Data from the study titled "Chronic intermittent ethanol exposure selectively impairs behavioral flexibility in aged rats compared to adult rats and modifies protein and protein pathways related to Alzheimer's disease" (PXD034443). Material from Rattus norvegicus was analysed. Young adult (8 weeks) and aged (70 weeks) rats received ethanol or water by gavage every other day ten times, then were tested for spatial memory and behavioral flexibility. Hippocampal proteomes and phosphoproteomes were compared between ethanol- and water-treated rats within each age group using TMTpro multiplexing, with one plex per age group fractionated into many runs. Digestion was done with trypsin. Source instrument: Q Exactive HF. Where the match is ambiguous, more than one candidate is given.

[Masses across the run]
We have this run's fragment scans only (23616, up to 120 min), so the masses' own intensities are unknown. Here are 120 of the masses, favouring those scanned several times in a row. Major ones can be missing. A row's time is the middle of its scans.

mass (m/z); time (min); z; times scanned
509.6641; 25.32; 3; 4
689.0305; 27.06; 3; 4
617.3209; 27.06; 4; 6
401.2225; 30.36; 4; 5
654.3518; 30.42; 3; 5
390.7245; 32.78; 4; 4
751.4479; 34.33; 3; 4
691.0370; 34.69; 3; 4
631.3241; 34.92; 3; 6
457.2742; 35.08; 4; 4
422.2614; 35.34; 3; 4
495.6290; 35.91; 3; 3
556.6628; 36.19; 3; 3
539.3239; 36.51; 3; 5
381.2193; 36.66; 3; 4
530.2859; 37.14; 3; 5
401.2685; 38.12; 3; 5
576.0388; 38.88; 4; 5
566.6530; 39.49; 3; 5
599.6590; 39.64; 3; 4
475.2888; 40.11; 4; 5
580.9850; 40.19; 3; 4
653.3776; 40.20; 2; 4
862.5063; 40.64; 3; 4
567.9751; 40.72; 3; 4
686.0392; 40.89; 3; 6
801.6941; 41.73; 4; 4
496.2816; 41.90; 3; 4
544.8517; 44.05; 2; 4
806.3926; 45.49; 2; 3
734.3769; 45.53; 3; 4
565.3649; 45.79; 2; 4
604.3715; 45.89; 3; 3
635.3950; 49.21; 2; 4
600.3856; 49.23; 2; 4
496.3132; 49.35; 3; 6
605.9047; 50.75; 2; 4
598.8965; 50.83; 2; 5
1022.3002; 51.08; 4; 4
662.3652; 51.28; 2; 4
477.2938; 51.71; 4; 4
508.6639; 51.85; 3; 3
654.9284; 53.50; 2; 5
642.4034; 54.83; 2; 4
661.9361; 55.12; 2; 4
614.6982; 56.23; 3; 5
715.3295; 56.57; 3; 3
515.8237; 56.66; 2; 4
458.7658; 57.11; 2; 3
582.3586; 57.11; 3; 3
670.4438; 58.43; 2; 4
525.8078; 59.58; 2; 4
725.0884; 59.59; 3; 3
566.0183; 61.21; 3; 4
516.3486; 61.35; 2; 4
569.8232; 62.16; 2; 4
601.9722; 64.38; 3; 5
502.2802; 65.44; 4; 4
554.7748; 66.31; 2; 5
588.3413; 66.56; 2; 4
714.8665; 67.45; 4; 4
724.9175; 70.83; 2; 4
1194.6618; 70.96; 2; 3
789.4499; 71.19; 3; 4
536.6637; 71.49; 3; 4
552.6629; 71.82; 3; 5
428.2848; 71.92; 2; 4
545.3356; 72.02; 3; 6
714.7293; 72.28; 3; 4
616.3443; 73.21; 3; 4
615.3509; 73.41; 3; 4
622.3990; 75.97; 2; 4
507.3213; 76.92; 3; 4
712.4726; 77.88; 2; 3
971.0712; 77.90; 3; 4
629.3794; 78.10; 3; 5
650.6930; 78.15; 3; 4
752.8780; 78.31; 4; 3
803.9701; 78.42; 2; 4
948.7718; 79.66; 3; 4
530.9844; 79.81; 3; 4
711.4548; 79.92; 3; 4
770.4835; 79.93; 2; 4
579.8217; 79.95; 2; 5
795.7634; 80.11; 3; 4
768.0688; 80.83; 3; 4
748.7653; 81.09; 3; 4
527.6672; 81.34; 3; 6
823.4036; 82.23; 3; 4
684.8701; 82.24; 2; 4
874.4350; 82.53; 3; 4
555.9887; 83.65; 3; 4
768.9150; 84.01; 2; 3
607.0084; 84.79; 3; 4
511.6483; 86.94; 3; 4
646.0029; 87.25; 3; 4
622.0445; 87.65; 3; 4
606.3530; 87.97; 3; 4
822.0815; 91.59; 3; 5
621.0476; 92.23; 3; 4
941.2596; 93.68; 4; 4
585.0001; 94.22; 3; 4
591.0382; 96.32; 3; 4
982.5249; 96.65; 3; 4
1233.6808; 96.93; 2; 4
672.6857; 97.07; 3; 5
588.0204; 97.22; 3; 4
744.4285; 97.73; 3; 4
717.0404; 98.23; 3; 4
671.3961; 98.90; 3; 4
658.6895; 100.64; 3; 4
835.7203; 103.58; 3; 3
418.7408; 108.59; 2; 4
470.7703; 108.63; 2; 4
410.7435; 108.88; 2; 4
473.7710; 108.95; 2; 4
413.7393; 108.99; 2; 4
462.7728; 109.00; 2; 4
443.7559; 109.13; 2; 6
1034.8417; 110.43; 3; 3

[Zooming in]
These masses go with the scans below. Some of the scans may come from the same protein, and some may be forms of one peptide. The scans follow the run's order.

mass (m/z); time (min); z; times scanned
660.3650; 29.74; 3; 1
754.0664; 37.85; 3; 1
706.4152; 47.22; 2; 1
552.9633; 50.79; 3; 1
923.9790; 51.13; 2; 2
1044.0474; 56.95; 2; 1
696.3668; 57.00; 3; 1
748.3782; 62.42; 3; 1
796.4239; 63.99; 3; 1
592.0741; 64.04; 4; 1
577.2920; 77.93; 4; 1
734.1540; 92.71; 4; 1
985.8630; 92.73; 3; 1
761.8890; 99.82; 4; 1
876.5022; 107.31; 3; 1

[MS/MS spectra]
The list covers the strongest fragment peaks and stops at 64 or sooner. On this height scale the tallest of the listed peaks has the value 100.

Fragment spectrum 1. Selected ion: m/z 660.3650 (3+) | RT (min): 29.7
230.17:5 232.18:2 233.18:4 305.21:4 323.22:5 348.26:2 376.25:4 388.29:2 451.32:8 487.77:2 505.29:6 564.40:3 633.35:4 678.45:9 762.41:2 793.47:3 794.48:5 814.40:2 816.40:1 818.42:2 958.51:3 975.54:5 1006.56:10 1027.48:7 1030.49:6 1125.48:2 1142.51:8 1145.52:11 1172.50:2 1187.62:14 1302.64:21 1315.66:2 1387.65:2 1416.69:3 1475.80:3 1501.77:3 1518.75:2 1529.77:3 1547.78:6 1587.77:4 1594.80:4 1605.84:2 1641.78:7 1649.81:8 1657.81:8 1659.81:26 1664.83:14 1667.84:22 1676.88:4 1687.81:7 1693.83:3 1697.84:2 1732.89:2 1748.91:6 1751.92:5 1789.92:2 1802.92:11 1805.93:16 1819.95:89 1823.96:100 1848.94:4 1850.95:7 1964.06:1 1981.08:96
Proposed sequence: [TMTpro]-AEQQGRPDDNLK[TMTpro] - probable
Protein: Adenylate kinase 5 (Ak5, A0A8I6GL77)
Matched peaks: y1 +K[TMTpro] = 451.32, y2 +L = 564.40, y3 +N = 678.45, y4 +D = 793.47, b1 +[TMTpro]-A = 376.25, b2 +E = 505.29, b3 +Q = 633.35, b6++ +QGR = 487.77, a1 = 348.26, cleaved tag = 305.21

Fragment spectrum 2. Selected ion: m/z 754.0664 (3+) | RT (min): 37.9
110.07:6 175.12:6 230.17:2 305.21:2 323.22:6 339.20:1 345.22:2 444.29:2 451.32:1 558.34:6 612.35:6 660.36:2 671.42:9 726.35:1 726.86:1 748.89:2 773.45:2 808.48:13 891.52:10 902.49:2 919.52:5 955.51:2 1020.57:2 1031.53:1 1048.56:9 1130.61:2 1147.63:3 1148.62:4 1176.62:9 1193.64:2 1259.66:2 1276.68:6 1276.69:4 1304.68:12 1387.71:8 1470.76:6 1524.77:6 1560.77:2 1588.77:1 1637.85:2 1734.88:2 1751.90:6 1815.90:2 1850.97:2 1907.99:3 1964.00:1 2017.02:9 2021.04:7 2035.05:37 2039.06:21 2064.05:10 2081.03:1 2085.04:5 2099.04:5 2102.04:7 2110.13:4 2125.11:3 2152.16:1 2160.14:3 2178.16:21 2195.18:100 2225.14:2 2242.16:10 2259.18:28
Proposed sequence: [TMTpro]-RSELEEQQM[Oxidation]HLNVGLR picked at isotope +1 - confident
Protein: Cytoplasmic dynein 1 heavy chain 1 (Dync1h1, P38650)
Matched peaks: y1 +R = 175.12, y3 +GL = 345.22, y4 +V = 444.29, y5 +N = 558.34, y6 +L = 671.42, y7 +H = 808.48, y8 +M[Oxidation] = 955.51, b3++ +[TMTpro]-RSE = 339.20, b5 +LE = 919.52, b6 +E = 1048.56, b7 +Q = 1176.62, b8 +Q = 1304.68, b10 +M[Oxidation]H = 1588.77, b12 +LN = 1815.90, y10-CH4SO = 1147.63, y15-CH4SO = 1734.88, b3-NH3 = 660.36, b4-NH3 = 773.45, b5-NH3 = 902.49, b6-NH3 = 1031.53, b9-CH4SO = 1387.71, b10-CH4SO = 1524.77, b11-CH4SO = 1637.85, b12-CH4SO = 1751.90, b13-CH4SO = 1850.97, b14-CH4SO = 1907.99, a5 = 891.52, a6 = 1020.57, a7 = 1148.62, a8 = 1276.68, a10 = 1560.77, parent = 2259.18, imm H = 110.07, cleaved tag = 305.21

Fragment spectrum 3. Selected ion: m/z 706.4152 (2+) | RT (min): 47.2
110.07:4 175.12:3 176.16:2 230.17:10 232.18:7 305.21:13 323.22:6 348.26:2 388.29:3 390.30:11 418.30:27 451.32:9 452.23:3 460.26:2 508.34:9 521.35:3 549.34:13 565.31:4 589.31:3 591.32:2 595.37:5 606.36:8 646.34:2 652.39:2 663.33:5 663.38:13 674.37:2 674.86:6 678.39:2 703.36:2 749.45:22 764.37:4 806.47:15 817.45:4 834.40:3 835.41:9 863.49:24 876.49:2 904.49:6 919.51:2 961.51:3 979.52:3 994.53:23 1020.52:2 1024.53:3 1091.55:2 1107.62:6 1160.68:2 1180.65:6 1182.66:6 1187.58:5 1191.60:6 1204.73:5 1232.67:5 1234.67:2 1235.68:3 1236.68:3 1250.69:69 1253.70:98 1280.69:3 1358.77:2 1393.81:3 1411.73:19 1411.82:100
Proposed sequence: [TMTpro]-LMGGPGSGK[TMTpro] - confident
Protein: Adenylate kinase 5 (Ak5, A0A8I6GL77)
Matched peaks: y1 +K[TMTpro] = 451.32, y2 +G = 508.34, y3 +S = 595.37, y4 +G = 652.39, y5 +P = 749.45, y6 +G = 806.47, y7 +G = 863.49, y8 +M = 994.53, b1 +[TMTpro]-L = 418.30, b2 +M = 549.34, b3 +G = 606.36, b4 +G = 663.38, b6 +PG = 817.45, b7 +S = 904.49, b8 +G = 961.51, a1 = 390.30, a2 = 521.35, a7 = 876.49, parent = 1411.82, cleaved tag = 305.21

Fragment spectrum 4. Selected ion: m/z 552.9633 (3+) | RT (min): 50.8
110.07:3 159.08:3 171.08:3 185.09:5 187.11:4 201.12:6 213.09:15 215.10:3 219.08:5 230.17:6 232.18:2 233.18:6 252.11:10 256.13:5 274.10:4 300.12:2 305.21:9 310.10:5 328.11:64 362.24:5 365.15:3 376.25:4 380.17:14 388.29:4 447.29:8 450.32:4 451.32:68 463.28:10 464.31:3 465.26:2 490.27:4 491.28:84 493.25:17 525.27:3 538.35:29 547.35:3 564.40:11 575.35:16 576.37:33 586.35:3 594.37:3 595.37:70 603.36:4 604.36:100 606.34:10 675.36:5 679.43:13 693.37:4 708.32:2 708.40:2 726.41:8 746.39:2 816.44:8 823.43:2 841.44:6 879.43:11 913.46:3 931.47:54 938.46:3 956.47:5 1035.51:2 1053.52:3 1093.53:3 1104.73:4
Proposed sequence: [TMTpro]-GEIPDDMGSK[TMTpro] - confident
Protein: Disks large homolog 1 (Dlg1, Q62696)
Matched peaks: y1 +K[TMTpro] = 451.32, y2 +S = 538.35, y3 +G = 595.37, y4 +M = 726.41, y5 +D = 841.44, y6 +D = 956.47, y7 +P = 1053.52, b1 +[TMTpro]-G = 362.24, b2 +E = 491.28, b3 +I = 604.36, b5 +PD = 816.44, b6 +D = 931.47, y4-H2O = 708.40, y5-H2O = 823.43, y6-H2O = 938.46, y7-H2O = 1035.51, b3-H2O = 586.35, b6-H2O = 913.46, a2 = 463.28, a3 = 576.37, int. PD-CO = 185.09, int. PD = 213.09, int. PDD = 328.11, cleaved tag = 305.21

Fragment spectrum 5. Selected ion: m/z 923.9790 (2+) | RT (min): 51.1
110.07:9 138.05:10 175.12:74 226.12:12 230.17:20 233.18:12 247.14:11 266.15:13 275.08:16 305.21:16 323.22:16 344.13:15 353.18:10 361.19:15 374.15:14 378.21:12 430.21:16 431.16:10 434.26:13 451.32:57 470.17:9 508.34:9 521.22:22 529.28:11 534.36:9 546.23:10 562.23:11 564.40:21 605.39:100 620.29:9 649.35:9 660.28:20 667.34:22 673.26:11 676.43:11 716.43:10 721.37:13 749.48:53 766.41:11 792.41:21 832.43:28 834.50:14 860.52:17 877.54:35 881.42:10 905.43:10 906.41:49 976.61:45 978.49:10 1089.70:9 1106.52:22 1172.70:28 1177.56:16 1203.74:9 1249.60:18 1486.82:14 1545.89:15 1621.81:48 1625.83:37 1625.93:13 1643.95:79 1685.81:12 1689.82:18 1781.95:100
Proposed sequence: [TMTpro]-EGTEAWEAAM[Oxidation]K[TMTpro] - probable
Protein: Cytoplasmic dynein 1 heavy chain 1 (Dync1h1, P38650)
Matched peaks: y1 +K[TMTpro] = 451.32, b1 +[TMTpro]-E = 434.26, b4 +GTE = 721.37, b5 +A = 792.41, b6 +W = 978.49, b9 +EAA = 1249.60, y2-CH4SO = 534.36, y3-CH4SO = 605.39, y4-CH4SO = 676.43, cleaved tag = 305.21

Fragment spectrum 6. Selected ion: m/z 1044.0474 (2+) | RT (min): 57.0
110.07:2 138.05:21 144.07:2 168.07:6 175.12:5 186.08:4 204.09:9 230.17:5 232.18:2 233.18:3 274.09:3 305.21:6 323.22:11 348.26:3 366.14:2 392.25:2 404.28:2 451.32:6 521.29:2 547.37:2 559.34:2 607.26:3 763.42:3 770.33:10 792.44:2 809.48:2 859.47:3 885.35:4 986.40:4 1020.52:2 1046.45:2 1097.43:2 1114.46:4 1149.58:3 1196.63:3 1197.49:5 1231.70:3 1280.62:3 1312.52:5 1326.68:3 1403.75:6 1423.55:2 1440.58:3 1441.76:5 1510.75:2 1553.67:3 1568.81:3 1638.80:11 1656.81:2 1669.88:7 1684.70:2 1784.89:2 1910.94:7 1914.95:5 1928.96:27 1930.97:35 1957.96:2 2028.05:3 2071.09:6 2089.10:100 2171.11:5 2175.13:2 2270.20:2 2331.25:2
Proposed sequence: [TMTpro]-SELEEQQMHLNVGLR - probable
Protein: Cytoplasmic dynein 1 heavy chain 1 (Dync1h1, P38650)
Matched peaks: y1 +R = 175.12, b1 +[TMTpro]-S = 392.25, b2 +E = 521.29, b4 +LE = 763.42, b6 +EQ = 1020.52, imm H = 110.07, cleaved tag = 305.21

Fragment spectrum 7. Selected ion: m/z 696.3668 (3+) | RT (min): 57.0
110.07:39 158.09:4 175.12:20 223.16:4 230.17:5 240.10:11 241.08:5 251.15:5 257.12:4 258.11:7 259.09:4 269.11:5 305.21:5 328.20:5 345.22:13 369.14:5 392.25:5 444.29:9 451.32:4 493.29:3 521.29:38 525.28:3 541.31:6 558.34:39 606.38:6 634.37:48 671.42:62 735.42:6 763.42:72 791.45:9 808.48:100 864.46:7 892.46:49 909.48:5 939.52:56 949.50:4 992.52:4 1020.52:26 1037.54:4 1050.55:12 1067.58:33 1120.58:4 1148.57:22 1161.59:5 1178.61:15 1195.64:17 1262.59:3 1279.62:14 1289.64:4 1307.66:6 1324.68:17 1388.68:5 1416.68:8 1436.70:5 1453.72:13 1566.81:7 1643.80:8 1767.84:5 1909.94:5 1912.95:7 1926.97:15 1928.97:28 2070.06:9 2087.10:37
Same neutral mass as scan 6, in a different charge state and at about the same time. The peaks in common include that scan's b1, b2, b4, b6 and y1.
Proposed sequence: [TMTpro]-SELEEQQMHLNVGLR - confident
Protein: Cytoplasmic dynein 1 heavy chain 1 (Dync1h1, P38650)
Matched peaks: y1 +R = 175.12, y3 +GL = 345.22, y4 +V = 444.29, y5 +N = 558.34, y6 +L = 671.42, y7 +H = 808.48, y8 +M = 939.52, y9 +Q = 1067.58, y10 +Q = 1195.64, y11 +E = 1324.68, y12 +E = 1453.72, y13 +L = 1566.81, b1 +[TMTpro]-S = 392.25, b2 +E = 521.29, b3 +L = 634.37, b4 +E = 763.42, b5 +E = 892.46, b6 +Q = 1020.52, b7 +Q = 1148.57, b8 +M = 1279.62, b9 +H = 1416.68, b11 +LN = 1643.80, y1-NH3 = 158.09, y3-NH3 = 328.20, y5-NH3 = 541.31, y7-NH3 = 791.45, y9-NH3 = 1050.55, y10-NH3 = 1178.61, y11-NH3 = 1307.66, y12-NH3 = 1436.70, b8-NH3 = 1262.59, a2 = 493.29, a3 = 606.38, a4 = 735.42, a5 = 864.46, a6 = 992.52, a7 = 1120.58, a9 = 1388.68, parent = 2087.10, int. HL-CO = 223.16, int. EQ-H2O = 240.10, int. EE-H2O = 241.08, int. HL = 251.15, int. QQ = 257.12, int. EQ = 258.11, int. EE = 259.09, int. MH = 269.11, imm H = 110.07, cleaved tag = 305.21

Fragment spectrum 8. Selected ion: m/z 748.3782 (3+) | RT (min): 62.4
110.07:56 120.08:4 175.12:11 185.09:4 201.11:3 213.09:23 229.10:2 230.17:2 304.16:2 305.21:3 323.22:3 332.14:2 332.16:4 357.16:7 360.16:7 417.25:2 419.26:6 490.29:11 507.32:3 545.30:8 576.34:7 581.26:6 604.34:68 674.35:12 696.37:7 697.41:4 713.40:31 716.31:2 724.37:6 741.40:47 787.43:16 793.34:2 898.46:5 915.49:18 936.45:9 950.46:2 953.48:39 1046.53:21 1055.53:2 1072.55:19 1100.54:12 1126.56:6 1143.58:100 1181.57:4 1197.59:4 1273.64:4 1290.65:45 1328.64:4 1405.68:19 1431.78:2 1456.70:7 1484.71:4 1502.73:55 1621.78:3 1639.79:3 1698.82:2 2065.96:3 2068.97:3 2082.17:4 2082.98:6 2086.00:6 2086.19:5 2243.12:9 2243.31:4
Proposed sequence: [TMTpro]-NANHPDFPMQIEQLER - confident
Protein: Cytoplasmic dynein 1 heavy chain 1 (Dync1h1, P38650)
Matched peaks: y1 +R = 175.12, y2 +E = 304.16, y3 +L = 417.25, y4 +Q = 545.30, y5 +E = 674.35, y6 +I = 787.43, y7 +Q = 915.49, y8 +M = 1046.53, y9 +P = 1143.58, y10 +F = 1290.65, y11 +D = 1405.68, y12 +P = 1502.73, y13 +H = 1639.79, b1 +[TMTpro]-N = 419.26, b2 +A = 490.29, b3 +N = 604.34, b4 +H = 741.40, b6 +PD = 953.48, b7 +F = 1100.54, b8 +P = 1197.59, b9 +M = 1328.64, b10 +Q = 1456.70, b12 +IE = 1698.82, y7-NH3 = 898.46, y9-NH3 = 1126.56, y10-NH3 = 1273.64, y12-H2O = 1484.71, y13-H2O = 1621.78, b4-NH3 = 724.37, b6-NH3 = 936.45, a3 = 576.34, a4 = 713.40, a7 = 1072.55, parent = 2243.12, int. PD-CO = 185.09, int. PM-CO = 201.11, int. PD = 213.09, int. PM = 229.10, int. PMQ = 357.16, int. PDF = 360.16, int. PDFPMQ = 716.31, imm H = 110.07, imm F = 120.08, cleaved tag = 305.21

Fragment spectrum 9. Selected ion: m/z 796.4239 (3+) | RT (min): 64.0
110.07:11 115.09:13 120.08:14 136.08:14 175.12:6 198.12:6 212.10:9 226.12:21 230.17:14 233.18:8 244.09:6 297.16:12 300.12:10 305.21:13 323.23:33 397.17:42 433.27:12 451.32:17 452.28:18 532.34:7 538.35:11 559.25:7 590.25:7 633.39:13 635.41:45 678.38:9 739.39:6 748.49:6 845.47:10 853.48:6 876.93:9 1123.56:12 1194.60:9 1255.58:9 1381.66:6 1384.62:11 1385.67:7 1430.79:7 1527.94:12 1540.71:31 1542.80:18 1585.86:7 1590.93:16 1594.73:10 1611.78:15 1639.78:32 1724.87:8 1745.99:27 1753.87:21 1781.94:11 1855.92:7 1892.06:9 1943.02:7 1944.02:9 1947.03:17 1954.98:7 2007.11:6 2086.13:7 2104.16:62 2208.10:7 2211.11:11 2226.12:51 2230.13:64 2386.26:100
Proposed sequence: [TMTpro]-QVTPDGESDEVGVIPSK[TMTpro] with a sodium ion in place of a proton (+21.982 Da); the site is not settled - probable
Protein: Disks large homolog 1 (Dlg1, Q62696)
Matched peaks: y1 +K[TMTpro] = 451.32, y2 +S = 538.35, y3 +P = 635.41, y4 +I = 748.49, y12 = 1542.80, y15 +TPD = 1855.92, y16 +V = 1954.98, b1 +[TMTpro]-Q = 433.27, b2 +V = 532.34, b3 +T = 633.39, b5 +PD = 845.47, b10 = 1384.62, b12 +VG = 1540.71, b13 +V = 1639.78, a13 = 1611.78, cleaved tag = 305.21

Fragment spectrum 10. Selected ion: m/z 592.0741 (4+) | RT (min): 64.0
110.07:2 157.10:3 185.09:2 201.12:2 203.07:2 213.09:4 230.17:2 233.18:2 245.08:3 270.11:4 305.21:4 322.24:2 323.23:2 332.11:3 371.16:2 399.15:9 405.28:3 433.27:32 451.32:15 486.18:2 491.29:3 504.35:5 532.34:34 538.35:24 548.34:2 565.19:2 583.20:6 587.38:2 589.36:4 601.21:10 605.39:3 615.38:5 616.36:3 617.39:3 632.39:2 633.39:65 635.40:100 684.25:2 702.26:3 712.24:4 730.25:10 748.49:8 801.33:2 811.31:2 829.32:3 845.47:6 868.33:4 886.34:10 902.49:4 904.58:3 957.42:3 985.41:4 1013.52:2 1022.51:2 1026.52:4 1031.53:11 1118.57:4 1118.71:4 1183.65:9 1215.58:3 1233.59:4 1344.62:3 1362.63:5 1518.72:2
Against scan 9, this peptide measures about 21.98 Da lighter. Shared peaks include scan 9's b1, b2, b3, b5, y1, y2, y3 and y4. Shifted by that mass: scan 9's b10 to 1362.63, b12 to 1518.72.
Proposed sequence: [TMTpro]-QVTPDGESDEVGVIPSK[TMTpro] - confident
Protein: Disks large homolog 1 (Dlg1, Q62696)
Matched peaks: y1 +K[TMTpro] = 451.32, y2 +S = 538.35, y3 +P = 635.40, y4 +I = 748.49, y6 +GV = 904.58, b1 +[TMTpro]-Q = 433.27, b2 +V = 532.34, b3 +T = 633.39, b5 +PD = 845.47, b6 +G = 902.49, b7 +E = 1031.53, b8 +S = 1118.57, b9 +D = 1233.59, b10 +E = 1362.63, b12 +VG = 1518.72, y3-H2O = 617.39, b3-H2O = 615.38, b3-NH3 = 616.36, b7-H2O = 1013.52, b9-H2O = 1215.58, b10-H2O = 1344.62, a1 = 405.28, a2 = 504.35, a3 = 605.39, int. VG = 157.10, int. PS = 185.09, int. VT = 201.12, int. SD = 203.07, int. PD = 213.09, int. DE = 245.08, int. PDG = 270.11, int. ESD = 332.11, int. TPDG = 371.16, int. PDGE = 399.15, int. PDGES = 486.18, int. PDGESD = 601.21, cleaved tag = 305.21

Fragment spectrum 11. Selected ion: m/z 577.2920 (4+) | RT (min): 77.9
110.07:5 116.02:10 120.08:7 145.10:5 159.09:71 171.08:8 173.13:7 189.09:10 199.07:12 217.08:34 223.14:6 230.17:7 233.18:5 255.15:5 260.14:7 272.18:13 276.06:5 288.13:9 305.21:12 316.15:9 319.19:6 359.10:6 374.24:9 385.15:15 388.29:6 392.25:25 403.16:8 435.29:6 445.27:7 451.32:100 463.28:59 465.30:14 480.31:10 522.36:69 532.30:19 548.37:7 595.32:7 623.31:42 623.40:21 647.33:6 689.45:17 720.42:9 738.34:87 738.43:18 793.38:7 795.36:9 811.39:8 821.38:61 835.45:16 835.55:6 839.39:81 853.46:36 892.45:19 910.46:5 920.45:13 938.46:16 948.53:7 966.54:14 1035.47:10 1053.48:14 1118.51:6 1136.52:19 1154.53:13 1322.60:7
Proposed sequence: [TMTpro]-SAC[Carbamidomethyl]DTVDTWLDDTAK[TMTpro] - confident
Protein: Cytoplasmic dynein 1 heavy chain 1 (Dync1h1, P38650)
Matched peaks: y1 +K[TMTpro] = 451.32, y2 +A = 522.36, y3 +T = 623.40, y4 +D = 738.43, y5 +D = 853.46, y6 +L = 966.54, b1 +[TMTpro]-S = 392.25, b2 +A = 463.28, b3 +C[Carbamidomethyl] = 623.31, b4 +D = 738.34, b5 +T = 839.39, b6 +V = 938.46, b7 +D = 1053.48, b8 +T = 1154.53, y4-H2O = 720.42, y5-H2O = 835.45, y6-H2O = 948.53, b2-H2O = 445.27, b5-H2O = 821.38, b6-H2O = 920.45, b7-H2O = 1035.47, b8-H2O = 1136.52, b9-H2O = 1322.60, a2 = 435.29, a3 = 595.32, a5 = 811.39, a6 = 910.46, int. DT-CO = 189.09, int. DT-H2O = 199.07, int. DT = 217.08, int. TW-CO = 260.14, int. C[Carbamidomethyl]D = 276.06, int. TW = 288.13, int. DTV = 316.15, int. DTW-H2O = 385.15, int. DTW = 403.16, imm W = 159.09, cleaved tag = 305.21

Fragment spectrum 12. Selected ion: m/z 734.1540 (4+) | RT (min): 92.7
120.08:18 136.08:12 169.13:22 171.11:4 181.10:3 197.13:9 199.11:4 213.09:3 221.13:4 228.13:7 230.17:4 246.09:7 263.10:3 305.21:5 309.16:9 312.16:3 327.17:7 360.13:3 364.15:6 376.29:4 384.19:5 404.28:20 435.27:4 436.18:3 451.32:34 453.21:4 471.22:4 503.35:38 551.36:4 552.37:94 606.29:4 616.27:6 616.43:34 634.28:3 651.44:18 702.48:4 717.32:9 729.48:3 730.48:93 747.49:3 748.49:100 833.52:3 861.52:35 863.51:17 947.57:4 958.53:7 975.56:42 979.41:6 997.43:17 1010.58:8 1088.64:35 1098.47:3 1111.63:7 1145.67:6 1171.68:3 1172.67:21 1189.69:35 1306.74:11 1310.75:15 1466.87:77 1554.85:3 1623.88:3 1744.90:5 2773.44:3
Proposed sequence: [TMTpro]-VVLNMNLTPTQGSYTFDPVTK[TMTpro] - confident
Protein: AP-3 complex subunit mu-1 (Ap3m1, P53676)
Matched peaks: y1 +K[TMTpro] = 451.32, y2 +T = 552.37, y3 +V = 651.44, y4 +P = 748.49, y5 +D = 863.51, y6 +F = 1010.58, y7 +T = 1111.63, y13 = 1744.90, b1 +[TMTpro]-V = 404.28, b2 +V = 503.35, b3 +L = 616.43, b4 +N = 730.48, b5 +M = 861.52, b6 +N = 975.56, b7 +L = 1088.64, b8 +T = 1189.69, b6-NH3 = 958.53, b8-H2O = 1171.68, b8-NH3 = 1172.67, b12-H2O = 1554.85, a1 = 376.29, a4 = 702.48, a5 = 833.52, a6 = 947.57, int. PV-CO = 169.13, int. TP-CO = 171.11, int. TP-H2O = 181.10, int. PV = 197.13, int. TP = 199.11, int. DP = 213.09, int. LN = 228.13, int. NM = 246.09, int. FD = 263.10, int. PTQ-H2O = 309.16, int. DPV = 312.16, int. PTQ = 327.17, int. NMN = 360.13, int. TFD = 364.15, int. PTQG = 384.19, int. QGSY = 436.18, int. PTQGS = 471.22, int. PTQGSY = 634.28, imm F = 120.08, imm Y = 136.08, cleaved tag = 305.21

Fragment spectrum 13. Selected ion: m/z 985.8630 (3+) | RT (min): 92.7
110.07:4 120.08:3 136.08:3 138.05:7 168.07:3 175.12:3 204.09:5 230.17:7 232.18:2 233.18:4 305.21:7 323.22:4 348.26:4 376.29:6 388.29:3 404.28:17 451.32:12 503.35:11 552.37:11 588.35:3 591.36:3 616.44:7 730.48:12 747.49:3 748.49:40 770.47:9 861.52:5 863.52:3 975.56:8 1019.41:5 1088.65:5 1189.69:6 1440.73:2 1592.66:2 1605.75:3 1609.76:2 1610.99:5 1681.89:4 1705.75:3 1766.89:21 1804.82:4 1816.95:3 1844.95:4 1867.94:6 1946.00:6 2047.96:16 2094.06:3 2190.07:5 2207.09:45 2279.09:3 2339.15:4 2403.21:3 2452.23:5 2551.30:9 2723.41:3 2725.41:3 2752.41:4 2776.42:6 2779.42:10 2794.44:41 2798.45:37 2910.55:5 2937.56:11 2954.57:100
Proposed sequence: no peptide assigned

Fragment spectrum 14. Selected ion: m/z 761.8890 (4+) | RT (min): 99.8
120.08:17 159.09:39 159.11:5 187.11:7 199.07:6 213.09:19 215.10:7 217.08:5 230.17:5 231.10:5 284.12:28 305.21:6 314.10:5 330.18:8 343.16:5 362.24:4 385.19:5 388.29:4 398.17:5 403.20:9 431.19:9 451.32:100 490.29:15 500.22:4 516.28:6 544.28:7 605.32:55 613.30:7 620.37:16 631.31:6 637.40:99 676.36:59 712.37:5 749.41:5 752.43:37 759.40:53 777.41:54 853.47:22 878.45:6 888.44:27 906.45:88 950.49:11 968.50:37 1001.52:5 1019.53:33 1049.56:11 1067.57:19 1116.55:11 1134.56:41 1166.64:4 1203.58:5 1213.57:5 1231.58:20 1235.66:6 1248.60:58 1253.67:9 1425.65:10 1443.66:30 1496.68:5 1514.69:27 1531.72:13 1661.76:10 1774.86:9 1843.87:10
Proposed sequence: [TMTpro]-GQDATELDNPDAFLSVVDTDWK[TMTpro] - confident
Protein: NDRG family member 4 (Ndrg4, D3Z831)
Matched peaks: y1 +K[TMTpro] = 451.32, y2 +W = 637.40, y3 +D = 752.43, y4 +T = 853.47, y5 +D = 968.50, y6 +V = 1067.57, y7 +V = 1166.64, y8 +S = 1253.67, b1 +[TMTpro]-G = 362.24, b2 +Q = 490.29, b3 +D = 605.32, b4 +A = 676.36, b5 +T = 777.41, b6 +E = 906.45, b7 +L = 1019.53, b8 +D = 1134.56, b9 +N = 1248.60, b12 +PDA = 1531.72, y2-NH3 = 620.37, y5-H2O = 950.49, y6-H2O = 1049.56, y8-H2O = 1235.66, b5-H2O = 759.40, b6-H2O = 888.44, b7-H2O = 1001.52, b8-H2O = 1116.55, b9-NH3 = 1231.58, b11-NH3 = 1443.66, b12-NH3 = 1514.69, b13-NH3 = 1661.76, b14-NH3 = 1774.86, a5 = 749.41, a6 = 878.45, int. SV-CO = 159.11, int. SV = 187.11, int. DT-H2O = 199.07, int. PD = 213.09, int. VD = 215.10, int. DT = 217.08, int. TE = 231.10, int. PDA = 284.12, int. LDN = 343.16, int. NPDA = 398.17, int. PDAF = 431.19, int. PDAFL = 544.28, int. PDAFLS = 631.31, imm F = 120.08, imm W = 159.09, cleaved tag = 305.21

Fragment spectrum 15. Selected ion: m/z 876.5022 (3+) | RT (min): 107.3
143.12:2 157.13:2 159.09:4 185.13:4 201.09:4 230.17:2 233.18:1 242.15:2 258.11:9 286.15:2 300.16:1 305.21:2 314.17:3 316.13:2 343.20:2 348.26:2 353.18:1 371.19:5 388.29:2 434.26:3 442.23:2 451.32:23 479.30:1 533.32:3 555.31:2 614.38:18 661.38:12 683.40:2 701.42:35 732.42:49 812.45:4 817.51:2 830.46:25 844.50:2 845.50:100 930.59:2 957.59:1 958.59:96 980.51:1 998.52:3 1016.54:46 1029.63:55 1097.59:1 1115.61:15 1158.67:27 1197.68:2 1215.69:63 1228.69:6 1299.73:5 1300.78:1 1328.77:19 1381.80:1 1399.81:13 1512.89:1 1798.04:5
Proposed sequence: [TMTpro]-EVQALIAEGIALVWESYK[TMTpro] - confident
Protein: Cytoplasmic dynein 1 heavy chain 1 (Dync1h1, P38650)
Matched peaks: y1 +K[TMTpro] = 451.32, y2 +Y = 614.38, y3 +S = 701.42, y4 +E = 830.46, y5 +W = 1016.54, y6 +V = 1115.61, y7 +L = 1228.69, y8 +A = 1299.73, b1 +[TMTpro]-E = 434.26, b2 +V = 533.32, b3 +Q = 661.38, b4 +A = 732.42, b5 +L = 845.50, b6 +I = 958.59, b7 +A = 1029.63, b8 +E = 1158.67, b9 +G = 1215.69, b10 +I = 1328.77, b11 +A = 1399.81, b12 +L = 1512.89, b14 +VW = 1798.04, y3-H2O = 683.40, y4-H2O = 812.45, y5-H2O = 998.52, y6-H2O = 1097.59, b9-H2O = 1197.68, b11-H2O = 1381.80, a5 = 817.51, a6 = 930.59, a10 = 1300.78, int. AL-CO = 157.13, int. AL = 185.13, int. AE = 201.09, int. GIA = 242.15, int. AEG = 258.11, int. VW = 286.15, int. EGI = 300.16, int. IAE = 314.17, int. WE = 316.13, int. IAEG = 371.19, imm W = 159.09, cleaved tag = 305.21

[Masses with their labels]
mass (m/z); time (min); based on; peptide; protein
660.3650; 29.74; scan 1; [TMTpro]-AEQQGRPDDNLK[TMTpro]; Ak5
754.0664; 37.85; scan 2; [TMTpro]-RSELEEQQM[Oxidation]HLNVGLR picked at isotope +1; Dync1h1
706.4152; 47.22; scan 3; [TMTpro]-LMGGPGSGK[TMTpro]; Ak5
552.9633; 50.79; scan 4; [TMTpro]-GEIPDDMGSK[TMTpro]; Dlg1
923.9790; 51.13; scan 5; [TMTpro]-EGTEAWEAAM[Oxidation]K[TMTpro]; Dync1h1
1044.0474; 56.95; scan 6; [TMTpro]-SELEEQQMHLNVGLR; Dync1h1
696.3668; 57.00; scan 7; [TMTpro]-SELEEQQMHLNVGLR; Dync1h1
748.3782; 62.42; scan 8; [TMTpro]-NANHPDFPMQIEQLER; Dync1h1
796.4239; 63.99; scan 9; [TMTpro]-QVTPDGESDEVGVIPSK[TMTpro] plus a sodium ion in place of a proton (+21.982 Da), site not determined; Dlg1
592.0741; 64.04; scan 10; [TMTpro]-QVTPDGESDEVGVIPSK[TMTpro]; Dlg1
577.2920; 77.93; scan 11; [TMTpro]-SAC[Carbamidomethyl]DTVDTWLDDTAK[TMTpro]; Dync1h1
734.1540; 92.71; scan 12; [TMTpro]-VVLNMNLTPTQGSYTFDPVTK[TMTpro]; Ap3m1
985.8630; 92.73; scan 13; not assigned; -
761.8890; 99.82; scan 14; [TMTpro]-GQDATELDNPDAFLSVVDTDWK[TMTpro]; Ndrg4
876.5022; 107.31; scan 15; [TMTpro]-EVQALIAEGIALVWESYK[TMTpro]; Dync1h1

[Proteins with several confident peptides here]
- Scans 1 and 3: 2 peptides of Adenylate kinase 5 (Ak5, A0A8I6GL77). These scans cover residues 314-325 and 437-445 of its 618 residues.
- Scans 2, 5, 6, 7, 8, 11 and 15: 6 peptides of Cytoplasmic dynein 1 heavy chain 1 (Dync1h1, P38650). These scans cover residues 539-549, 809-826, 2471-2486, 3189-3204 and 4212-4226 of its 4644 residues.
- Scans 4, 9 and 10: 2 peptides of Disks large homolog 1 (Dlg1, Q62696). These scans cover residues 627-643 and 668-677 of its 911 residues.